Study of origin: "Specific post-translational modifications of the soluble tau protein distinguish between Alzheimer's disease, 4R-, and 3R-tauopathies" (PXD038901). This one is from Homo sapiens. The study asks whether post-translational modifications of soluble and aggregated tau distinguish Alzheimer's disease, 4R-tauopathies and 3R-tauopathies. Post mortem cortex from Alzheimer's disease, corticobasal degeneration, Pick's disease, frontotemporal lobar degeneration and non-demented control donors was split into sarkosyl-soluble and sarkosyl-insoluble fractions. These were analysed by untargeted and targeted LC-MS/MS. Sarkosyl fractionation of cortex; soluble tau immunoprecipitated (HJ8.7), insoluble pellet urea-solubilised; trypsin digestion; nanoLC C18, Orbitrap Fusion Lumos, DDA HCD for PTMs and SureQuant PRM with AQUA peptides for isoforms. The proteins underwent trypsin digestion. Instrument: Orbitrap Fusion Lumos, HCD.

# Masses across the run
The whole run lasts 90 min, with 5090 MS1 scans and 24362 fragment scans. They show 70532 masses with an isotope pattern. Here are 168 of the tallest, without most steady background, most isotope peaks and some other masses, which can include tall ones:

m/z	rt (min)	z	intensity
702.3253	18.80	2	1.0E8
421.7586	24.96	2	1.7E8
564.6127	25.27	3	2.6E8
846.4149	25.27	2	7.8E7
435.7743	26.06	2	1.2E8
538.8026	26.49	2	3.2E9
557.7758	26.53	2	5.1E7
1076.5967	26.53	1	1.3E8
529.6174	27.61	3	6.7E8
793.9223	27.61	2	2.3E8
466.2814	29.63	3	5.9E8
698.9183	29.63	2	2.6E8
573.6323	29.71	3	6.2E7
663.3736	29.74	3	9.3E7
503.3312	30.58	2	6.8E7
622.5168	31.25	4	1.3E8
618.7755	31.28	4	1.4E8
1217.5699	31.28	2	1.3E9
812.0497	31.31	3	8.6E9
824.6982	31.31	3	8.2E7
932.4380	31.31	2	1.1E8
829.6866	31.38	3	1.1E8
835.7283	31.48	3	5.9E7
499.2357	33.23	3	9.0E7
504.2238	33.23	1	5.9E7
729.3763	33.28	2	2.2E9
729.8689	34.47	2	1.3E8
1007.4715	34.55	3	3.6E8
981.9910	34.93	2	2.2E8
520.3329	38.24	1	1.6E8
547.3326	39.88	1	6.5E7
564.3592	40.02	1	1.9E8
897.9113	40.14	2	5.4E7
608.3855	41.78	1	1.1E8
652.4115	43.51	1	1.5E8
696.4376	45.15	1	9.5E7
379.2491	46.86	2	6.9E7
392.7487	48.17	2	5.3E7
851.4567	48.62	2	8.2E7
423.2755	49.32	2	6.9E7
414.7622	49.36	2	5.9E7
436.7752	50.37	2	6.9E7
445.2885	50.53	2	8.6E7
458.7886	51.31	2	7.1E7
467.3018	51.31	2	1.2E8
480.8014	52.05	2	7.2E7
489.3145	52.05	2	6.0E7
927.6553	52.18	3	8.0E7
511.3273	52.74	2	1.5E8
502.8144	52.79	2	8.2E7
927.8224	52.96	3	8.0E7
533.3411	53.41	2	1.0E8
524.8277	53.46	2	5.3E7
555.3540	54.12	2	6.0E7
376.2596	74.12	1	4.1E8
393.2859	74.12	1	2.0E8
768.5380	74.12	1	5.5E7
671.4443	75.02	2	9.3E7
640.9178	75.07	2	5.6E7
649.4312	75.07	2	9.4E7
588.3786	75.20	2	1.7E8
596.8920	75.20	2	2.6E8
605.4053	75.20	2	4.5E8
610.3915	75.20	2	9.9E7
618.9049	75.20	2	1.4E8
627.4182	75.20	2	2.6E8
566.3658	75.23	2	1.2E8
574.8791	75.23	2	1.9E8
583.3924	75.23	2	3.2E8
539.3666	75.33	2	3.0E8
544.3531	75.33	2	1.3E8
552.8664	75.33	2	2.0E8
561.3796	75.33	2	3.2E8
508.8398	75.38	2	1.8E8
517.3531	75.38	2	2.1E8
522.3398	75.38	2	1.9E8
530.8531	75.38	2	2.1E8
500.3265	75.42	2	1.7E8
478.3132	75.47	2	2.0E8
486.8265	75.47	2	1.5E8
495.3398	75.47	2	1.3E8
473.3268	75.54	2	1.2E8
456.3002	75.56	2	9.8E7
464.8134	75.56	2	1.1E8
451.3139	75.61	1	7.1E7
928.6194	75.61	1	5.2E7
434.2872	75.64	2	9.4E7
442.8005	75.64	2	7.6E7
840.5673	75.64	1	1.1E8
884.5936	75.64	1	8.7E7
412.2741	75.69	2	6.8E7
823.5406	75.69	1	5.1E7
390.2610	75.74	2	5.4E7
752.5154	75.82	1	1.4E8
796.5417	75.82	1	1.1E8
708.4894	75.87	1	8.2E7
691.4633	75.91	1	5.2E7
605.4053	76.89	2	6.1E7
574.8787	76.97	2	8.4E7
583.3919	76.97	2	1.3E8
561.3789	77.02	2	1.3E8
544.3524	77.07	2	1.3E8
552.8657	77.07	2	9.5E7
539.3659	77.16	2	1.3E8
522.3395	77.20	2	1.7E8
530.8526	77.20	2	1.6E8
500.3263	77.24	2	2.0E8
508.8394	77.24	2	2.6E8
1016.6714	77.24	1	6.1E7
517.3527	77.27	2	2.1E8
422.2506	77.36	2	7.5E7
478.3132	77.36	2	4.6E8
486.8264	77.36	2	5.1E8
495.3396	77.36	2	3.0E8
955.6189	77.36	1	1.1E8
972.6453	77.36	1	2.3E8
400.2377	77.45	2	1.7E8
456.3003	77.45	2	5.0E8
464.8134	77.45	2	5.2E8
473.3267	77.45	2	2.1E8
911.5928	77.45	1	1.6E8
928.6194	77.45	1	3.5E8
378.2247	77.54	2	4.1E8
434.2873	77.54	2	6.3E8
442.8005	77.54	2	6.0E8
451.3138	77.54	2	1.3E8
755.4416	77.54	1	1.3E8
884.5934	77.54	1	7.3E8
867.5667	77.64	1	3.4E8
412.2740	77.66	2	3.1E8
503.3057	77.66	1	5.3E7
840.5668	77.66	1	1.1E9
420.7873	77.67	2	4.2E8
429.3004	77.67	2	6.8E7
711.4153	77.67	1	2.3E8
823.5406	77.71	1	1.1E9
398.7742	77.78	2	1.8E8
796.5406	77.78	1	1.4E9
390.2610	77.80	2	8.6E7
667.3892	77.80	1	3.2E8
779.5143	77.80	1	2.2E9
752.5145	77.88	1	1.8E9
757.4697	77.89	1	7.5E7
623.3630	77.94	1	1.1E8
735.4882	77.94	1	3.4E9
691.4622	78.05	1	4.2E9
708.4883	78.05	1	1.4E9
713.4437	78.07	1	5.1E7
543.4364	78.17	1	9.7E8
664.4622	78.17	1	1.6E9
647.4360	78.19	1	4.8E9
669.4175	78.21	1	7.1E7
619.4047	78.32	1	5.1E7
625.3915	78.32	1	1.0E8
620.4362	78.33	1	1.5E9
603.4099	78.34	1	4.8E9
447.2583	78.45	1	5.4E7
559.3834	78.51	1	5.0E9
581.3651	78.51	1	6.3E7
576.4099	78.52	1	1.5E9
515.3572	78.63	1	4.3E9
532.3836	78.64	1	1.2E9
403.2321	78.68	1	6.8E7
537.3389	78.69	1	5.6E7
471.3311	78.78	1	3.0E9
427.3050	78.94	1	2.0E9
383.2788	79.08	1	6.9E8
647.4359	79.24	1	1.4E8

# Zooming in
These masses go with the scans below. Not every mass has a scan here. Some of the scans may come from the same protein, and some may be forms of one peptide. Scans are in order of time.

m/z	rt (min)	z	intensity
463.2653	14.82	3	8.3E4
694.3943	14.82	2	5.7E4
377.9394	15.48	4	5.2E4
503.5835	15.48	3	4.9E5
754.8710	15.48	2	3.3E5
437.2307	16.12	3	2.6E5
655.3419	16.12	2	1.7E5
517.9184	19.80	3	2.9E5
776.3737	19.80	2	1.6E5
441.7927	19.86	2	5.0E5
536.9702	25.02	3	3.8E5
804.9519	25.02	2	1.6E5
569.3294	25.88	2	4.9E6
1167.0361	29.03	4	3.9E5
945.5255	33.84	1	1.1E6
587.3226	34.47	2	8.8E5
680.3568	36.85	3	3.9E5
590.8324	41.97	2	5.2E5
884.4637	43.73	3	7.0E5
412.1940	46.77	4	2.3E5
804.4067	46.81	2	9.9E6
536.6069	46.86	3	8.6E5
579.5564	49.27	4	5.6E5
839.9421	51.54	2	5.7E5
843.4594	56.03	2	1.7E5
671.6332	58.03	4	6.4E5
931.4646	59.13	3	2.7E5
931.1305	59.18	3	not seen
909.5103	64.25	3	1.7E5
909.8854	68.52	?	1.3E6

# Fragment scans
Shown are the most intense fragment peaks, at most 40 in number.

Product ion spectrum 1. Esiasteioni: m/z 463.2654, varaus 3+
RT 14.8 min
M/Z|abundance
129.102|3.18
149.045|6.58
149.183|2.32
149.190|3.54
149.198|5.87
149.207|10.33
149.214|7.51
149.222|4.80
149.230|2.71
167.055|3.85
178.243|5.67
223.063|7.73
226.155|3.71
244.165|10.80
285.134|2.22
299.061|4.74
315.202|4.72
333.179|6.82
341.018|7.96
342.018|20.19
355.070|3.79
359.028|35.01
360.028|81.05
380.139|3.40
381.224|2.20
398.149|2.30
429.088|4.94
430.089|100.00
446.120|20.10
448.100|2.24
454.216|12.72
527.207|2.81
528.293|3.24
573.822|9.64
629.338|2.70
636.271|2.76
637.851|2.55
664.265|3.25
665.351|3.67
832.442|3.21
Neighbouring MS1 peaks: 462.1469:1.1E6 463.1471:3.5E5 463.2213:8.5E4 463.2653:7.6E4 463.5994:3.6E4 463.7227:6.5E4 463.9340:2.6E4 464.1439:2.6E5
What it could be: {"LQTARPPTAHPAK": 0.85}
Source protein: Vexin (VXN, Q8TAG6)
Fragment annotation: 573.822 -> y11^2 | 315.202 -> y3 | 528.293 -> b10-H2O^2 | 129.102 -> y1-H2O | 629.338 -> y12-NH3^2 | 637.851 -> y12^2

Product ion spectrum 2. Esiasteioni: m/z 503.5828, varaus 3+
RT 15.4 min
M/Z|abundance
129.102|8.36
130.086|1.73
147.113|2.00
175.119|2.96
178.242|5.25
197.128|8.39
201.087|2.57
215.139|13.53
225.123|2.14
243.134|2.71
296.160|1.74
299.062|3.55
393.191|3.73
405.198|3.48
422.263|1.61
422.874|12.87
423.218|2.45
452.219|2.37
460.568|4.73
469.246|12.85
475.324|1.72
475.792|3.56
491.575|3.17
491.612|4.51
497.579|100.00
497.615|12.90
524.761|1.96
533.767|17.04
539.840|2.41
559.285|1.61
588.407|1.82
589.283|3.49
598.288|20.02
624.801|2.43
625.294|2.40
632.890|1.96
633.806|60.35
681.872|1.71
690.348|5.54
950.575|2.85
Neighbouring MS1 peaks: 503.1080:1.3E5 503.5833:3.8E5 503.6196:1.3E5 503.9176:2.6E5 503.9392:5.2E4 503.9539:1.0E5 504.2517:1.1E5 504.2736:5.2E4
What it could be: {"ELAEEKREGYER": 0.99}
Source protein: Ferritin light chain (FTL, P02792)
Fragment annotation: 497.579 -> parent-H2O^3 | 633.806 -> y10^2 | 598.288 -> y9^2 | 533.767 -> y8^2 | 215.139 -> a2 | 422.874 -> y10^3 | 469.246 -> y7^2 | 690.348 -> y11^2 | 460.568 -> y11^3 | 589.283 -> y9-H2O^2 | 405.198 -> y6^2 | 175.119 -> y1 | 243.134 -> b2 | 201.087 -> AE internal | 624.801 -> y10-H2O^2 | 625.294 -> y10-NH3^2 | 225.123 -> b2-H2O | 524.761 -> y8-H2O^2 | 296.160 -> b3-H2O

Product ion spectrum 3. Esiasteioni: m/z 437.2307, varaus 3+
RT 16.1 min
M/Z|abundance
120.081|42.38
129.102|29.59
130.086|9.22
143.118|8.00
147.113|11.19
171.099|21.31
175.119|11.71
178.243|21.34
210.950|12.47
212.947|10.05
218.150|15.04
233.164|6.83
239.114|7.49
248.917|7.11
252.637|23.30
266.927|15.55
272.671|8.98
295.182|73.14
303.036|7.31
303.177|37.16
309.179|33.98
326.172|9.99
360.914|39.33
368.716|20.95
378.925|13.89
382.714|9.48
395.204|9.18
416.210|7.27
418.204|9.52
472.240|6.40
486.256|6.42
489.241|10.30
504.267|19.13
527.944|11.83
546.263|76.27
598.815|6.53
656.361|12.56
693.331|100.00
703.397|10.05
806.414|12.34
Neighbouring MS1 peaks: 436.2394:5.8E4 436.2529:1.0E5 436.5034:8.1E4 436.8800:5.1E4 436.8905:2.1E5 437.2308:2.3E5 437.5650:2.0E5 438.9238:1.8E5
What it could be: {"HKTHIFGADGAR": 0.99}
Source protein: Iron-sulfur cluster transfer protein NUBPL (NUBPL, Q8TB37)
Fragment annotation: 693.331 -> y7 | 546.263 -> y6 | 120.081 -> immonium F | 303.177 -> y3 | 309.179 -> b5^2 | 252.637 -> b4^2 | 504.267 -> b4 | 806.414 -> y8 | 175.119 -> y1 | 489.241 -> y5 | 418.204 -> y4 | 382.714 -> b6^2 | 239.114 -> TH internal | 486.256 -> b4-H2O | 472.240 -> y9^2

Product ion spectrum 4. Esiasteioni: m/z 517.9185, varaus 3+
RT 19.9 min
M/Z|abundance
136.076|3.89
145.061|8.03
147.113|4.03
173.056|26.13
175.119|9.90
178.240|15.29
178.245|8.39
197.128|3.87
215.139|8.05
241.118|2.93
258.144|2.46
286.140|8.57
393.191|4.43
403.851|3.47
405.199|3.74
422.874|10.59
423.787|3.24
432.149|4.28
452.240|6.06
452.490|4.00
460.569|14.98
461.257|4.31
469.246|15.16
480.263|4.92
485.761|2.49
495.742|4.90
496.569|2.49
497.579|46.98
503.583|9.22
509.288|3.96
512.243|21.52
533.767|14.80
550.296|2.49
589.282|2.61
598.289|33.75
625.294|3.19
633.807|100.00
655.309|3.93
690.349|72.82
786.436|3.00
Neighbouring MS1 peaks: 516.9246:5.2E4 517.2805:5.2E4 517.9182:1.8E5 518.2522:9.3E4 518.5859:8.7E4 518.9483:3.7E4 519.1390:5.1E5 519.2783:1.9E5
Compared with scan 2, the neutral mass is about 43.01 Da heavier. The peaks in common include scan 2's y6^2, y7^2, y8^2, y9^2, y10^2, y10^3, y11^2 and y11^3. Moved by the same mass: scan 2's b2 to 286.140.
What it could be: {"[Carbamyl]-ELAEEKREGYER": 0.90}
Source protein: Ferritin light chain (FTL, P02792)
Fragment annotation: 633.807 -> y10^2 | 690.349 -> y11^2 | 598.289 -> y9^2 | 173.056 -> b1 | 512.243 -> parent-NH3^3 | 469.246 -> y7^2 | 460.569 -> y11^3 | 533.767 -> y8^2 | 422.874 -> y10^3 | 175.119 -> y1 | 286.140 -> b2 | 145.061 -> a1 | 136.076 -> immonium Y | 405.199 -> y6^2 | 625.294 -> y10-NH3^2 | 589.282 -> y9-H2O^2 | 258.144 -> a2

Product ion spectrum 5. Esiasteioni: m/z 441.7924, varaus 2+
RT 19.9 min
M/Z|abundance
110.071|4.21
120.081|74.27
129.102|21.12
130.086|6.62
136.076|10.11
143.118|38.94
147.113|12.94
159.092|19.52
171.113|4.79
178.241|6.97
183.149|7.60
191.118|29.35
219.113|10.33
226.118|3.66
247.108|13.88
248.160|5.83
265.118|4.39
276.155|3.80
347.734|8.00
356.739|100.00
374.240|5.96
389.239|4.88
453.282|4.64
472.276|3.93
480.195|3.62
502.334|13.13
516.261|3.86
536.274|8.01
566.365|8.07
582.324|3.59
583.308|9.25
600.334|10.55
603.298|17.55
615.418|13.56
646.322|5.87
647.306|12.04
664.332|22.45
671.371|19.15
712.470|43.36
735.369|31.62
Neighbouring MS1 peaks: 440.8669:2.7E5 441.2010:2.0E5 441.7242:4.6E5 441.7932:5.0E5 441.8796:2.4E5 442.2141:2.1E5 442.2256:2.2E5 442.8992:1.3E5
What it could be: {"GIPLKNIK": 0.99}
Source protein: N-acylneuraminate cytidylyltransferase (CMAS, Q8NFW8)
Fragment annotation: 356.739 -> y6^2 | 712.470 -> y6 | 143.118 -> a2 | 129.102 -> y1-H2O | 615.418 -> y5 | 502.334 -> y4 | 147.113 -> y1 | 566.365 -> PLKNI internal | 130.086 -> y1-NH3 | 374.240 -> y3 | 171.113 -> b2 | 453.282 -> PLKN internal
Another precursor seems to contribute: FAQM[Oxidation]LEK, charge 2, m/z 441.72; its peaks: 219.113 -> b2 | 276.155 -> y2 | 389.239 -> y3 | 536.274 -> y4 | 664.332 -> y5 | 735.369 -> y6

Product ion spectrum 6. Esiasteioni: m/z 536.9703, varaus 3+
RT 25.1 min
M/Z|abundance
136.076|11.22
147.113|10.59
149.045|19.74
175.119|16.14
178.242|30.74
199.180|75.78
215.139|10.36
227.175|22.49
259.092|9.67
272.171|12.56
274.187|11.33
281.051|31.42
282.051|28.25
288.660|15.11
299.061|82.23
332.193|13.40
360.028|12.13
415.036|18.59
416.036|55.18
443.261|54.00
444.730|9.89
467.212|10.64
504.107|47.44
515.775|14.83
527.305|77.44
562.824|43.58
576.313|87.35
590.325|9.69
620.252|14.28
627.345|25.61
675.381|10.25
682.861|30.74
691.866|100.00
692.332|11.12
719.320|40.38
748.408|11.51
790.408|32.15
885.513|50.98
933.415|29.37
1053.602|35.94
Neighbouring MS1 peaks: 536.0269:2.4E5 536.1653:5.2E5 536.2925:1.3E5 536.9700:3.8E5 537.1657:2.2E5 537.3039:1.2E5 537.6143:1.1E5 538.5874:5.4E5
What it could be: {"IIEEAPAPGIKSEVR": 0.99}
Source protein: Methylcrotonoyl-CoA carboxylase subunit alpha, mitochondrial (MCCC1, Q96RQ3)
Fragment annotation: 691.866 -> y13^2 | 527.305 -> y10^2 | 199.180 -> a2 | 443.261 -> y8^2 | 885.513 -> y8 | 562.824 -> y11^2 | 1053.602 -> y10 | 682.861 -> y13-H2O^2 | 627.345 -> y12^2 | 227.175 -> b2 | 175.119 -> y1 | 748.408 -> y14^2 | 274.187 -> y2 | 259.092 -> EE internal

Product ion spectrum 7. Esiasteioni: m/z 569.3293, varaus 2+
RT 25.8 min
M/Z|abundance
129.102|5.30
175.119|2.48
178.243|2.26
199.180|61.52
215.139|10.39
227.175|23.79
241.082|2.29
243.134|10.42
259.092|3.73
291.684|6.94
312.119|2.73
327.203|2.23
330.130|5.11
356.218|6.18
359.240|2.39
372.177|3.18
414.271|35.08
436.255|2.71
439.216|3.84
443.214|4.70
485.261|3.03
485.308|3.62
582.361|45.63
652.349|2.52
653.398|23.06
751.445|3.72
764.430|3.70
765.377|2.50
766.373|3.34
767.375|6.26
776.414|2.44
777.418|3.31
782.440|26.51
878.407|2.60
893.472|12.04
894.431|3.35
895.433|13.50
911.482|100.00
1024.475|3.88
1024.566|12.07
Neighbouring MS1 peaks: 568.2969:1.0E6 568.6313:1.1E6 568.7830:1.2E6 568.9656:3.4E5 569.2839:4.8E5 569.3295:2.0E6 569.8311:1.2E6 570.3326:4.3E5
Relative to scan 6, the neutral mass is about 471.25 Da lighter. The peaks in common include scan 6's b2. Shifted by that mass, divided by the ion's charge: that scan's y8 to 414.271 (y4 here), y10 to 582.361 (y6 here), y10^2 to 291.684 (y6^2 here), y11^2 to 327.203 (y7^2 here).
What it could be: {"IIEEAPAPGIK": 0.99}
Source protein: Methylcrotonoyl-CoA carboxylase subunit alpha, mitochondrial (MCCC1, Q96RQ3)
Fragment annotation: 911.482 -> y9 | 199.180 -> a2 | 582.361 -> y6 | 414.271 -> y4 | 782.440 -> y8 | 227.175 -> b2 | 653.398 -> y7 | 1024.566 -> y10 | 893.472 -> y9-H2O | 243.134 -> IE internal | 215.139 -> IE-CO internal | 291.684 -> y6^2 | 356.218 -> b3 | 129.102 -> y1-H2O | 330.130 -> EEA internal | 443.214 -> IEEA internal | 259.092 -> EE internal | 764.430 -> y8-H2O | 485.308 -> y5 | 372.177 -> IEE internal | 485.261 -> b4 | 312.119 -> EEA-H2O internal | 436.255 -> PAPGI internal | 241.082 -> EE-H2O internal | 327.203 -> y7^2

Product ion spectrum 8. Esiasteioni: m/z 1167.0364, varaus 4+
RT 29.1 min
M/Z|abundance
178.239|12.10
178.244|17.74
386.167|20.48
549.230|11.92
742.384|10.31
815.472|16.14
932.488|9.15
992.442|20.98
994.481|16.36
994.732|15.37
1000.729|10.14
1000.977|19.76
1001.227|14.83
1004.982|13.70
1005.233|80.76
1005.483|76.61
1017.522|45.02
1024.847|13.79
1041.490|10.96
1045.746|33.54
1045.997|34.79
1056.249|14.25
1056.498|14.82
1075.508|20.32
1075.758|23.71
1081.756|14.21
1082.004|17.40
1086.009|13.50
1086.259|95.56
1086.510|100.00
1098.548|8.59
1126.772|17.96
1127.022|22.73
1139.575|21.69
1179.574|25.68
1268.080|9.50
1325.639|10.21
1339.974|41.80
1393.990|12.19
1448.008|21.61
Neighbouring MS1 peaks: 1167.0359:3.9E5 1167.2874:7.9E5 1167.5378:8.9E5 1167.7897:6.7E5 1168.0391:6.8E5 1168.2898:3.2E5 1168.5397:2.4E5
What it could be: unidentified

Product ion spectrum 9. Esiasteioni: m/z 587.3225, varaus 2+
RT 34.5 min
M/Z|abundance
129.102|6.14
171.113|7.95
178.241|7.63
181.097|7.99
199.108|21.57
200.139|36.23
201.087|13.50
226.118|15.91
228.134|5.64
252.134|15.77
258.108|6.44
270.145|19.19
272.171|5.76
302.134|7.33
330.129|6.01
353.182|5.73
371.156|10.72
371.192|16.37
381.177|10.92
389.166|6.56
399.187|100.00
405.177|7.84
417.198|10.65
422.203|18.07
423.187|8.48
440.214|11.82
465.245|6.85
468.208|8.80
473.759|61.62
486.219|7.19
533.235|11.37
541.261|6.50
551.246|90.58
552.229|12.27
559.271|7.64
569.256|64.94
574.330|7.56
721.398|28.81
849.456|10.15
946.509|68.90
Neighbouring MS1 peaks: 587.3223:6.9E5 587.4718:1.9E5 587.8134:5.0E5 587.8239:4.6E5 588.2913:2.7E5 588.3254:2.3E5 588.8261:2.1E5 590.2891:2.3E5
What it could be: {"NIPQFTLANR": 0.90}
Source protein: AFG1-like ATPase (AFG1L, Q8WV93)
Fragment annotation: 946.509 -> y8 | 473.759 -> y8^2 | 200.139 -> a2 | 721.398 -> y6 | 849.456 -> y7 | 574.330 -> y5 | 465.245 -> y8-NH3^2 | 228.134 -> b2

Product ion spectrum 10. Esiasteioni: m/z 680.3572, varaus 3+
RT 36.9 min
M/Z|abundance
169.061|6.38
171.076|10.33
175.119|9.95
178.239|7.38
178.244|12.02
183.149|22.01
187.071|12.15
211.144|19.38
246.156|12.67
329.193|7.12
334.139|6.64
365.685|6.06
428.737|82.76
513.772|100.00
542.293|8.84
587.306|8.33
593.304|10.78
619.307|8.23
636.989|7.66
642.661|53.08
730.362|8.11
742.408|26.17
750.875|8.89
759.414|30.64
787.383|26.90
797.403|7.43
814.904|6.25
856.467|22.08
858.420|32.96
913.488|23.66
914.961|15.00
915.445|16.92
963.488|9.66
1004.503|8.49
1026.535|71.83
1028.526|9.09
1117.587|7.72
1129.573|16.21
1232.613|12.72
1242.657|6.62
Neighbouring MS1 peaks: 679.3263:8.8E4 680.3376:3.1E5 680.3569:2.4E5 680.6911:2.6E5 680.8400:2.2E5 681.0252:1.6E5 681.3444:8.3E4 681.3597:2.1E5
What it could be: {"IPLSQEEITLQGHAFEAR": 0.99}
Source protein: Methylcrotonoyl-CoA carboxylase subunit alpha, mitochondrial (MCCC1, Q96RQ3)
Fragment annotation: 642.661 -> y17^3 | 858.420 -> y15^2 | 787.383 -> y7 | 183.149 -> a2 | 211.144 -> b2 | 915.445 -> y8 | 1129.573 -> y10 | 914.961 -> y16^2 | 246.156 -> y2 | 593.304 -> y5 | 175.119 -> y1 | 963.488 -> y17^2 | 1028.526 -> y9 | 750.875 -> y13^2 | 730.362 -> y6 | 797.403 -> b7 | 1242.657 -> y11 | 814.904 -> y14^2 | 365.685 -> y6^2

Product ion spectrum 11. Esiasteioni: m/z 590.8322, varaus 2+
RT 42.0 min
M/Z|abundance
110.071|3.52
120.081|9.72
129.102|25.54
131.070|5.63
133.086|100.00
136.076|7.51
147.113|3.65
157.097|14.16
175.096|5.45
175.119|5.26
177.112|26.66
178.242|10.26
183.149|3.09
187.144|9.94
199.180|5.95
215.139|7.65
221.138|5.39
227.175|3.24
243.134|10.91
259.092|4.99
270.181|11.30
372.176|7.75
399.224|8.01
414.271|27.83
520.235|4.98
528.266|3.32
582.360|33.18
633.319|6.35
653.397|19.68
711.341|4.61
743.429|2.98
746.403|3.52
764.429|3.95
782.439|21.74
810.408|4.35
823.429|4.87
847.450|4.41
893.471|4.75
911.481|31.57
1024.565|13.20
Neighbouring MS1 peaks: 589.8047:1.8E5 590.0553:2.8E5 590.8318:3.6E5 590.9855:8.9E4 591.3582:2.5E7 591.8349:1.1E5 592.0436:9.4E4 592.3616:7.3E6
Relative to scan 7, the neutral mass is about 43.01 Da heavier. Shared peaks include that scan's y4, y6, y7, y8, y9 and y10. Shifted by that mass: scan 7's b2 to 270.181, b3 to 399.224, b4 to 528.266.
What it could be: {"[Carbamyl]-IIEEAPAPGIK": 0.85}
Source protein: Methylcrotonoyl-CoA carboxylase subunit alpha, mitochondrial (MCCC1, Q96RQ3)
Fragment annotation: 582.360 -> y6 | 911.481 -> y9 | 414.271 -> y4 | 129.102 -> a1 | 782.439 -> y8 | 653.397 -> y7 | 157.097 -> b1 | 1024.565 -> y10 | 270.181 -> b2 | 243.134 -> IE internal | 399.224 -> b3 | 372.176 -> IEE internal | 215.139 -> IE-CO internal | 259.092 -> EE internal | 893.471 -> y9-H2O | 764.429 -> y8-H2O | 147.113 -> y1 | 528.266 -> b4

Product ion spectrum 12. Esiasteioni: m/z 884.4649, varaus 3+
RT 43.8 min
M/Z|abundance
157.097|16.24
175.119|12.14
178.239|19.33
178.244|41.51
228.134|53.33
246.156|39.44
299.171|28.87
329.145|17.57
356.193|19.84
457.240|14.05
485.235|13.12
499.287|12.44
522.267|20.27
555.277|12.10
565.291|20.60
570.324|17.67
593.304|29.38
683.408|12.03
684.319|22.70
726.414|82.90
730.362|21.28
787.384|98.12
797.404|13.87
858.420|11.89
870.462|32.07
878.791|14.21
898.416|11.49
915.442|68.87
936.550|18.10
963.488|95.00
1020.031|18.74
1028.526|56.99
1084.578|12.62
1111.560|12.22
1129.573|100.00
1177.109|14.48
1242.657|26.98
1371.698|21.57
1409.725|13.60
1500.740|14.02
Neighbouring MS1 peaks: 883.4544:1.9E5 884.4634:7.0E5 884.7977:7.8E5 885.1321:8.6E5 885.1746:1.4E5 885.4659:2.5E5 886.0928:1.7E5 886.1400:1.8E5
Compared with scan 10, this peptide measures about 612.32 Da heavier. Recurring here: scan 10's y6, y7, y8, y9, y10, y11, y15^2 and y17^2. Moved by the same mass: that scan's b7 to 1409.725 (b13 here).
What it could be: {"[Carbamyl]-IAAGEKIPLSQEEITLQGHAFEAR": 0.90}
Source protein: Methylcrotonoyl-CoA carboxylase subunit alpha, mitochondrial (MCCC1, Q96RQ3)
Fragment annotation: 1129.573 -> y10 | 787.384 -> y7 | 963.488 -> y17^2 | 726.414 -> b7 | 915.442 -> y8 | 1028.526 -> y9 | 228.134 -> b2 | 246.156 -> y2 | 593.304 -> y5 | 299.171 -> b3 | 1242.657 -> y11 | 684.319 -> PLSQEE internal | 1371.698 -> y12 | 730.362 -> y6 | 565.291 -> y10^2 | 522.267 -> y4 | 356.193 -> b4 | 1020.031 -> y18^2 | 936.550 -> b9 | 329.145 -> AAGE internal | 157.097 -> b1 | 1177.109 -> y21^2 | 878.791 -> parent-NH3^3 | 457.240 -> a5 | 1500.740 -> y13 | 1409.725 -> b13 | 485.235 -> b5 | 1111.560 -> y10-H2O | 175.119 -> y1 | 555.277 -> PLSQE internal | 858.420 -> y15^2 | 898.416 -> y8-NH3

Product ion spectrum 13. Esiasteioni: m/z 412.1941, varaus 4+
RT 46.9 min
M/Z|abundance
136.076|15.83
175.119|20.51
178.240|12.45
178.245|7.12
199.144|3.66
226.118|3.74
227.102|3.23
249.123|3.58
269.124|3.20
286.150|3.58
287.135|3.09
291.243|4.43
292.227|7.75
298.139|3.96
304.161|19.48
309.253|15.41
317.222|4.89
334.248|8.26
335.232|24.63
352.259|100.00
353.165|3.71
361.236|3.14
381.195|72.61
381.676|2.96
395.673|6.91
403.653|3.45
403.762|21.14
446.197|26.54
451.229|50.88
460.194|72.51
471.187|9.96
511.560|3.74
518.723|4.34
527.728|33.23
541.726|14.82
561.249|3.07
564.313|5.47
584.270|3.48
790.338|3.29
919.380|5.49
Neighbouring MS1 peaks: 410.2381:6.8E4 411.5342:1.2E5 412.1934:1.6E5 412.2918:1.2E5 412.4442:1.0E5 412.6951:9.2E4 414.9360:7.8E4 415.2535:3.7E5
What it could be: {"LGGPEAGLGEYLFER with a calcium ion in place of two protons (+37.947 Da); the site is not settled": 0.40}
Source protein: Ferritin light chain (FTL, P02792), if the peptide is right
Fragment annotation: 451.229 -> y3 | 175.119 -> y1 | 304.161 -> y2 | 136.076 -> immonium Y | 919.380 -> b10 | 564.313 -> y4 | 226.118 -> y3^2 | 286.150 -> y2-H2O | 790.338 -> b9 | 287.135 -> y2-NH3

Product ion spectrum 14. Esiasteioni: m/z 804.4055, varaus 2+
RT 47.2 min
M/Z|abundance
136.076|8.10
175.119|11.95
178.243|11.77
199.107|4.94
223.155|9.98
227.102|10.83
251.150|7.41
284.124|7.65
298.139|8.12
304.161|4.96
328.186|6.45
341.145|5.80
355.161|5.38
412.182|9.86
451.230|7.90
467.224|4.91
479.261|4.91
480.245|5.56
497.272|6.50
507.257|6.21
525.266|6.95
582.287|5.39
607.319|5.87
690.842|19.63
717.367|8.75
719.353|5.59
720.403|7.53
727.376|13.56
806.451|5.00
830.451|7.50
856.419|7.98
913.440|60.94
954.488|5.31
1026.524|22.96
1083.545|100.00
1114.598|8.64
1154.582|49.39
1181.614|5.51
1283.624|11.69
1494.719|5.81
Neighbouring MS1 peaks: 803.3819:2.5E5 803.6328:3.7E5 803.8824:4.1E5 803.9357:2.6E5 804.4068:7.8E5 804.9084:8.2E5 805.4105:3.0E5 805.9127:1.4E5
What it could be: {"LGGPEAGLGEYLFER": 0.99}
Source protein: Ferritin light chain (FTL, P02792)
Fragment annotation: 1083.545 -> y9 | 913.440 -> y7 | 1154.582 -> y10 | 1026.524 -> y8 | 690.842 -> y12^2 | 727.376 -> y5 | 175.119 -> y1 | 1283.624 -> y11 | 227.102 -> PE internal | 298.139 -> PEA internal | 136.076 -> immonium Y | 856.419 -> y6 | 451.230 -> y3 | 284.124 -> GPE internal | 525.266 -> b6 | 497.272 -> a6 | 507.257 -> b6-H2O | 1494.719 -> y14 | 341.145 -> GGPE internal | 719.353 -> y13^2 | 582.287 -> b7 | 355.161 -> GPEA internal | 304.161 -> y2 | 199.107 -> PE-CO internal

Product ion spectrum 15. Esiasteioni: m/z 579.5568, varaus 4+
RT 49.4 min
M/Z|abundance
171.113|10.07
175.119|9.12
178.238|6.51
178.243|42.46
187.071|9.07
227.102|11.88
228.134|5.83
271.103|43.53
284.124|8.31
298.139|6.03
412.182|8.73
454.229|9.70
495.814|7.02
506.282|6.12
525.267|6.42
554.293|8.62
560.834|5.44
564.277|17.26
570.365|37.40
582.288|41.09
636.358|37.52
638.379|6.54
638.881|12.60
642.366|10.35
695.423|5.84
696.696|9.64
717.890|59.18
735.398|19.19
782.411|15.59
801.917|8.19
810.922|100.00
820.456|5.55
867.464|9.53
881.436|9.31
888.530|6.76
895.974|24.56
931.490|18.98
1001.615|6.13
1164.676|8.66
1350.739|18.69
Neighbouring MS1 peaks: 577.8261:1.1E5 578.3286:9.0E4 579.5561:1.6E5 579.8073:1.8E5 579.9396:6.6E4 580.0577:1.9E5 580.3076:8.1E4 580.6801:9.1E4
What it could be: {"LGGPEAGLGEYLFERLTLKHD": 0.99}
Source protein: Ferritin light chain (FTL, P02792)
Fragment annotation: 810.922 -> y13^2 | 717.890 -> y11^2 | 271.103 -> y2 | 582.288 -> b7 | 636.358 -> y10^2 | 895.974 -> y15^2 | 931.490 -> y16^2 | 564.277 -> b7-H2O | 782.411 -> y12^2 | 227.102 -> PE internal | 171.113 -> b2 | 454.229 -> b5 | 696.696 -> y18^3 | 867.464 -> y14^2 | 881.436 -> b10 | 187.071 -> GE internal | 554.293 -> a7 | 284.124 -> GPE internal | 801.917 -> y13-H2O^2 | 525.267 -> b6 | 506.282 -> y8^2 | 298.139 -> PEA internal | 228.134 -> b3

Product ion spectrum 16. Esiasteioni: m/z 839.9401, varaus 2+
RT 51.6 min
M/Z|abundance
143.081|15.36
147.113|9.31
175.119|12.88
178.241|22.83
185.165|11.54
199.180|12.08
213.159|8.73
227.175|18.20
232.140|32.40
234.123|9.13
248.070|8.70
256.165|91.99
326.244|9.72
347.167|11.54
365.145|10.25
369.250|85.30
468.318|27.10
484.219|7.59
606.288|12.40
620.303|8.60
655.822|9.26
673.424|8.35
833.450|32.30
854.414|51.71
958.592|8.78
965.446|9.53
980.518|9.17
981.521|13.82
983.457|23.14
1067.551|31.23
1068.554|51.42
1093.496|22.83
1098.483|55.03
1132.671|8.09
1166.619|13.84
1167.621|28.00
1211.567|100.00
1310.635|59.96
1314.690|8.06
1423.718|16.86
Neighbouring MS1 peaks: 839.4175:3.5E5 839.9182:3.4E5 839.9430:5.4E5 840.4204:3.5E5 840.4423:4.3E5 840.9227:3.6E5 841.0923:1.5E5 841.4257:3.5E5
What it could be: {"[Carbamyl]-VLLVIDEPHTDWAK": 0.85}
Source protein: Synapsin-1 (SYN1, P17600)
Fragment annotation: 1211.567 -> y10 | 256.165 -> b2 | 369.250 -> b3 | 1310.635 -> y11 | 1098.483 -> y9 | 854.414 -> y7 | 468.318 -> b4 | 983.457 -> y8 | 227.175 -> LL internal | 1423.718 -> y12 | 143.081 -> b1 | 606.288 -> y10^2 | 199.180 -> LL-CO internal | 185.165 -> LV-CO internal | 326.244 -> LLV internal | 965.446 -> y8-H2O | 147.113 -> y1 | 655.822 -> y11^2 | 213.159 -> LV internal | 620.303 -> y5

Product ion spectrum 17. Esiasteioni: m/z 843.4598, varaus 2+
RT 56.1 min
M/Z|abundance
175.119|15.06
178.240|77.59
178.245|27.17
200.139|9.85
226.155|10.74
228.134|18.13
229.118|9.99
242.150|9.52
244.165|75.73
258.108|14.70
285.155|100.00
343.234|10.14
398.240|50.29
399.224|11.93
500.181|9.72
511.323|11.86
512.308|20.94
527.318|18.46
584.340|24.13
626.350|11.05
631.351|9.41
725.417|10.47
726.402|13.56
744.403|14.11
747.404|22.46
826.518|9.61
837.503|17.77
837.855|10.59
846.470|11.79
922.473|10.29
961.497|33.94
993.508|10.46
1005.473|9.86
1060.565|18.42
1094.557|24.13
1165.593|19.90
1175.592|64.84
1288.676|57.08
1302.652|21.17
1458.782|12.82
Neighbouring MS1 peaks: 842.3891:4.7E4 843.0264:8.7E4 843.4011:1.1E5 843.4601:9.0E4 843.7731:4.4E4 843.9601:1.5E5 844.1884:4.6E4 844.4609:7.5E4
What it could be: {"[Carbamyl]-AIGLLDVDVYGPSVPK": 0.85}
Source protein: Iron-sulfur cluster transfer protein NUBPL (NUBPL, Q8TB37)
Fragment annotation: 285.155 -> b3 | 244.165 -> y2 | 1175.592 -> y11 | 1288.676 -> y12 | 398.240 -> b4 | 961.497 -> y9 | 584.340 -> y6 | 747.404 -> y7 | 527.318 -> y5 | 1060.565 -> y10 | 228.134 -> b2 | 1458.782 -> y14 | 399.224 -> GLLD internal | 511.323 -> b5 | 846.470 -> y8 | 626.350 -> b6 | 226.155 -> y2-H2O | 725.417 -> b7 | 343.234 -> y3 | 229.118 -> LD internal | 200.139 -> a2

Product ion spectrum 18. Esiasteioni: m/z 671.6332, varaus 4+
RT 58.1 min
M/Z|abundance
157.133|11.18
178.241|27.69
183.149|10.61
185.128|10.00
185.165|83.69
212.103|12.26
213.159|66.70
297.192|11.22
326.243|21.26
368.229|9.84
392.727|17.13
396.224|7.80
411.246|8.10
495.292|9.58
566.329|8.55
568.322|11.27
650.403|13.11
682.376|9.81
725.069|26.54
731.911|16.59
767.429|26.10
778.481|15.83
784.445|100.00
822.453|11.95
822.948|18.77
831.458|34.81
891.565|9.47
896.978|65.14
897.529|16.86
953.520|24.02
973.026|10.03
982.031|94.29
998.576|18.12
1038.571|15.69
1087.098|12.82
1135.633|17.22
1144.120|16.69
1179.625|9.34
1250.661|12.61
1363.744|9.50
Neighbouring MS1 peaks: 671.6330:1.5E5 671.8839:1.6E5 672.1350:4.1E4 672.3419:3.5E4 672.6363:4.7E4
What it could be: {"LVLAGGPLGLMQAVLDHTIPYLHVR": 0.99}
Source protein: Isovaleryl-CoA dehydrogenase, mitochondrial (IVD, P26440)
Fragment annotation: 784.445 -> y6 | 982.031 -> y17^2 | 185.165 -> a2 | 213.159 -> b2 | 896.978 -> y15^2 | 831.458 -> y14^2 | 725.069 -> y19^3 | 767.429 -> y13^2 | 953.520 -> y16^2 | 326.243 -> b3 | 822.948 -> y14-NH3^2 | 998.576 -> y8 | 1135.633 -> y9 | 392.727 -> y6^2 | 897.529 -> y7 | 1144.120 -> y21^2 | 731.911 -> y12^2 | 778.481 -> b9 | 1038.571 -> y18^2 | 1087.098 -> y19^2 | 1250.661 -> y10 | 212.103 -> GGP internal | 822.453 -> y14-H2O^2 | 568.322 -> y9^2 | 157.133 -> LA-CO internal | 973.026 -> y17-H2O^2 | 185.128 -> LA internal | 682.376 -> y11^2 | 1363.744 -> y11 | 891.565 -> b10 | 411.246 -> y3

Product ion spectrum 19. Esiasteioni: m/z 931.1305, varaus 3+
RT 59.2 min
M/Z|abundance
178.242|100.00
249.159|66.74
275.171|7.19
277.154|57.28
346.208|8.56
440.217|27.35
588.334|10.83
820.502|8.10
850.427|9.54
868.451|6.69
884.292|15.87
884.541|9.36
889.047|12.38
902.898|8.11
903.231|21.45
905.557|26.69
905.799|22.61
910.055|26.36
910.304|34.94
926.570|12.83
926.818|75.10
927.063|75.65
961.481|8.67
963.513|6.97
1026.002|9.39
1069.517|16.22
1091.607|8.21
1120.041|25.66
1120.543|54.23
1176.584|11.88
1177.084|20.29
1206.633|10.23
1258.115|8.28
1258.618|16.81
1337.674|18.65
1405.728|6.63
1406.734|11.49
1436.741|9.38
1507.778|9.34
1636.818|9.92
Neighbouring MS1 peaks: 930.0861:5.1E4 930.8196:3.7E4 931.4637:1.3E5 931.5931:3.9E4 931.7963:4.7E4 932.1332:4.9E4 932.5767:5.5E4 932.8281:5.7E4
What it could be: {"LYYLTSEADVEAVMDKLFDELAQK": 0.99}
Source protein: AFG1-like ATPase (AFG1L, Q8WV93)
Fragment annotation: 249.159 -> a2 | 277.154 -> b2 | 1120.543 -> y20^2 iso1 | 440.217 -> b3 | 1120.041 -> y20^2 | 1177.084 -> y21^2 iso1 | 1337.674 -> y11 | 1258.618 -> y22^2 iso1 | 1069.517 -> y19^2 | 1176.584 -> y21^2 | 588.334 -> y5 | 1206.633 -> y10 | 1636.818 -> y14 | 850.427 -> y7 | 1026.002 -> y18^2 | 1436.741 -> y12 | 1507.778 -> y13 | 961.481 -> y17^2 | 346.208 -> y3 | 1258.115 -> y22^2 | 1091.607 -> y9 | 275.171 -> y2 | 963.513 -> y8 | 868.451 -> y15^2

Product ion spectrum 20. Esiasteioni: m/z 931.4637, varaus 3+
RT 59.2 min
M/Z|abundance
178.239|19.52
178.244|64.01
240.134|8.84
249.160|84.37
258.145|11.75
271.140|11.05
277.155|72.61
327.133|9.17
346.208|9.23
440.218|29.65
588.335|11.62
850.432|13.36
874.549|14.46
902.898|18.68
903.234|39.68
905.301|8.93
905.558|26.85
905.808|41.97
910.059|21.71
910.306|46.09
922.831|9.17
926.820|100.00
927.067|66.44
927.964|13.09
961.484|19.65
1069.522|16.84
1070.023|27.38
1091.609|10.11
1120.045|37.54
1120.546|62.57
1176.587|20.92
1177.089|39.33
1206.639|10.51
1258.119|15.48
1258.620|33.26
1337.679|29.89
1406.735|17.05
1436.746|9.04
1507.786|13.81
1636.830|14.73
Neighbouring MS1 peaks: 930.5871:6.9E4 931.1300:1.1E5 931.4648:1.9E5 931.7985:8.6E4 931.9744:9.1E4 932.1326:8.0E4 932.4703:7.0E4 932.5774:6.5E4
What it could be: {"LYYLTSEADVEAVMDKLFDELAQK picked at isotope +1": 0.99}
Source protein: AFG1-like ATPase (AFG1L, Q8WV93)
Fragment annotation: 249.160 -> a2 | 277.155 -> b2 | 1120.546 -> y20^2 iso1 | 1177.089 -> y21^2 iso1 | 1120.045 -> y20^2 | 1258.620 -> y22^2 iso1 | 1337.679 -> y11 | 440.218 -> b3 | 1070.023 -> y19^2 iso1 | 1176.587 -> y21^2 | 961.484 -> y17^2 | 1069.522 -> y19^2 | 1258.119 -> y22^2 | 1636.830 -> y14 | 1507.786 -> y13 | 850.432 -> y7 | 258.145 -> y2-NH3 | 588.335 -> y5 | 1206.639 -> y10 | 1091.609 -> y9 | 346.208 -> y3 | 1436.746 -> y12

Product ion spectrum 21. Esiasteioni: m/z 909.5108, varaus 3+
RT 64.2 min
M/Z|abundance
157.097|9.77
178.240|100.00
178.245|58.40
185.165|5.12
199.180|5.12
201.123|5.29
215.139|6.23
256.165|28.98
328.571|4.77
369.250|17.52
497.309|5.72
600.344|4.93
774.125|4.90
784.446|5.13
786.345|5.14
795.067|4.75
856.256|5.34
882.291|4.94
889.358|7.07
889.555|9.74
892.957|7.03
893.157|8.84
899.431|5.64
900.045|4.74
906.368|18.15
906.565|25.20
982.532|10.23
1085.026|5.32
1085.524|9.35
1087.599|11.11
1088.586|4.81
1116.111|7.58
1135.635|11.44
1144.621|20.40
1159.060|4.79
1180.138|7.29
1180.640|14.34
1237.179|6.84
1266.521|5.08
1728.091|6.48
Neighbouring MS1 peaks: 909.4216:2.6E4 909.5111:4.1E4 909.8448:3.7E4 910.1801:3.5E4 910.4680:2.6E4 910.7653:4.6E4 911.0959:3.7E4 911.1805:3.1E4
What it could be: {"[Carbamyl]-LVLAGGPLGLMQAVLDHTIPYLHVR": 0.40}
Source protein: Isovaleryl-CoA dehydrogenase, mitochondrial (IVD, P26440), if the peptide is right
Fragment annotation: 256.165 -> b2 | 369.250 -> b3 | 1135.635 -> y9 | 157.097 -> b1 | 497.309 -> b5 | 784.446 -> y6

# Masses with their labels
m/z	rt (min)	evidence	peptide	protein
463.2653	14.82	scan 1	LQTARPPTAHPAK	VXN
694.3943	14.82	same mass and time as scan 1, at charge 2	LQTARPPTAHPAK	VXN
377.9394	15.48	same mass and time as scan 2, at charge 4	ELAEEKREGYER	FTL
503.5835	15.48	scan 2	ELAEEKREGYER	FTL
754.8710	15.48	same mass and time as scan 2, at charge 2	ELAEEKREGYER	FTL
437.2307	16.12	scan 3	HKTHIFGADGAR	NUBPL
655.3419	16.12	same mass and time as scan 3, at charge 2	HKTHIFGADGAR	NUBPL
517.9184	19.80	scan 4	[Carbamyl]-ELAEEKREGYER	FTL
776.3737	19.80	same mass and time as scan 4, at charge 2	[Carbamyl]-ELAEEKREGYER	FTL
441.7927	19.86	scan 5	GIPLKNIK	CMAS
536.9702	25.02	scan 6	IIEEAPAPGIKSEVR	MCCC1
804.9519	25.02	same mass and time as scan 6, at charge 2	IIEEAPAPGIKSEVR	MCCC1
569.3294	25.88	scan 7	IIEEAPAPGIK	MCCC1
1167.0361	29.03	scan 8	no label	-
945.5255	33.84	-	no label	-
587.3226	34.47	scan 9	NIPQFTLANR	AFG1L
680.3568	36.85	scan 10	IPLSQEEITLQGHAFEAR	MCCC1
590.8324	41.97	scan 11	[Carbamyl]-IIEEAPAPGIK	MCCC1
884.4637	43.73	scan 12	[Carbamyl]-IAAGEKIPLSQEEITLQGHAFEAR	MCCC1
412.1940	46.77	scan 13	LGGPEAGLGEYLFER with a calcium ion in place of two protons (+37.947 Da); the site is not settled (only a guess)	FTL, if the peptide is right
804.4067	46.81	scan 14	LGGPEAGLGEYLFER	FTL
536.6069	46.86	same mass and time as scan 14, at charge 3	LGGPEAGLGEYLFER	FTL
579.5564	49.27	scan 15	LGGPEAGLGEYLFERLTLKHD	FTL
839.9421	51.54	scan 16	[Carbamyl]-VLLVIDEPHTDWAK	SYN1
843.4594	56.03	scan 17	[Carbamyl]-AIGLLDVDVYGPSVPK	NUBPL
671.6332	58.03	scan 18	LVLAGGPLGLMQAVLDHTIPYLHVR	IVD
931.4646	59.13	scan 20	LYYLTSEADVEAVMDKLFDELAQK picked at isotope +1	AFG1L
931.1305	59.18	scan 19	LYYLTSEADVEAVMDKLFDELAQK	AFG1L
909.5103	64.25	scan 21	[Carbamyl]-LVLAGGPLGLMQAVLDHTIPYLHVR (only a guess)	IVD, if the peptide is right
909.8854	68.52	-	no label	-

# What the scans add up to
- Scans 2, 4, 14 and 15: 3 peptides of Ferritin light chain (FTL, P02792). These scans cover residues 54-65 and 155-175 of its 175 residues. Scan 13 may belong here too.
- Scans 3 and 17: 2 peptides of Iron-sulfur cluster transfer protein NUBPL (NUBPL, Q8TB37). These scans cover residues 100-115 and 249-260 of its 319 residues.
- Scans 6, 7, 10, 11 and 12: 4 peptides of Methylcrotonoyl-CoA carboxylase subunit alpha, mitochondrial (MCCC1, Q96RQ3). These scans cover residues 285-299 and 362-385 of its 725 residues.
- Scans 9, 19 and 20: 2 peptides of AFG1-like ATPase (AFG1L, Q8WV93). These scans cover residues 294-317 and 375-384 of its 481 residues.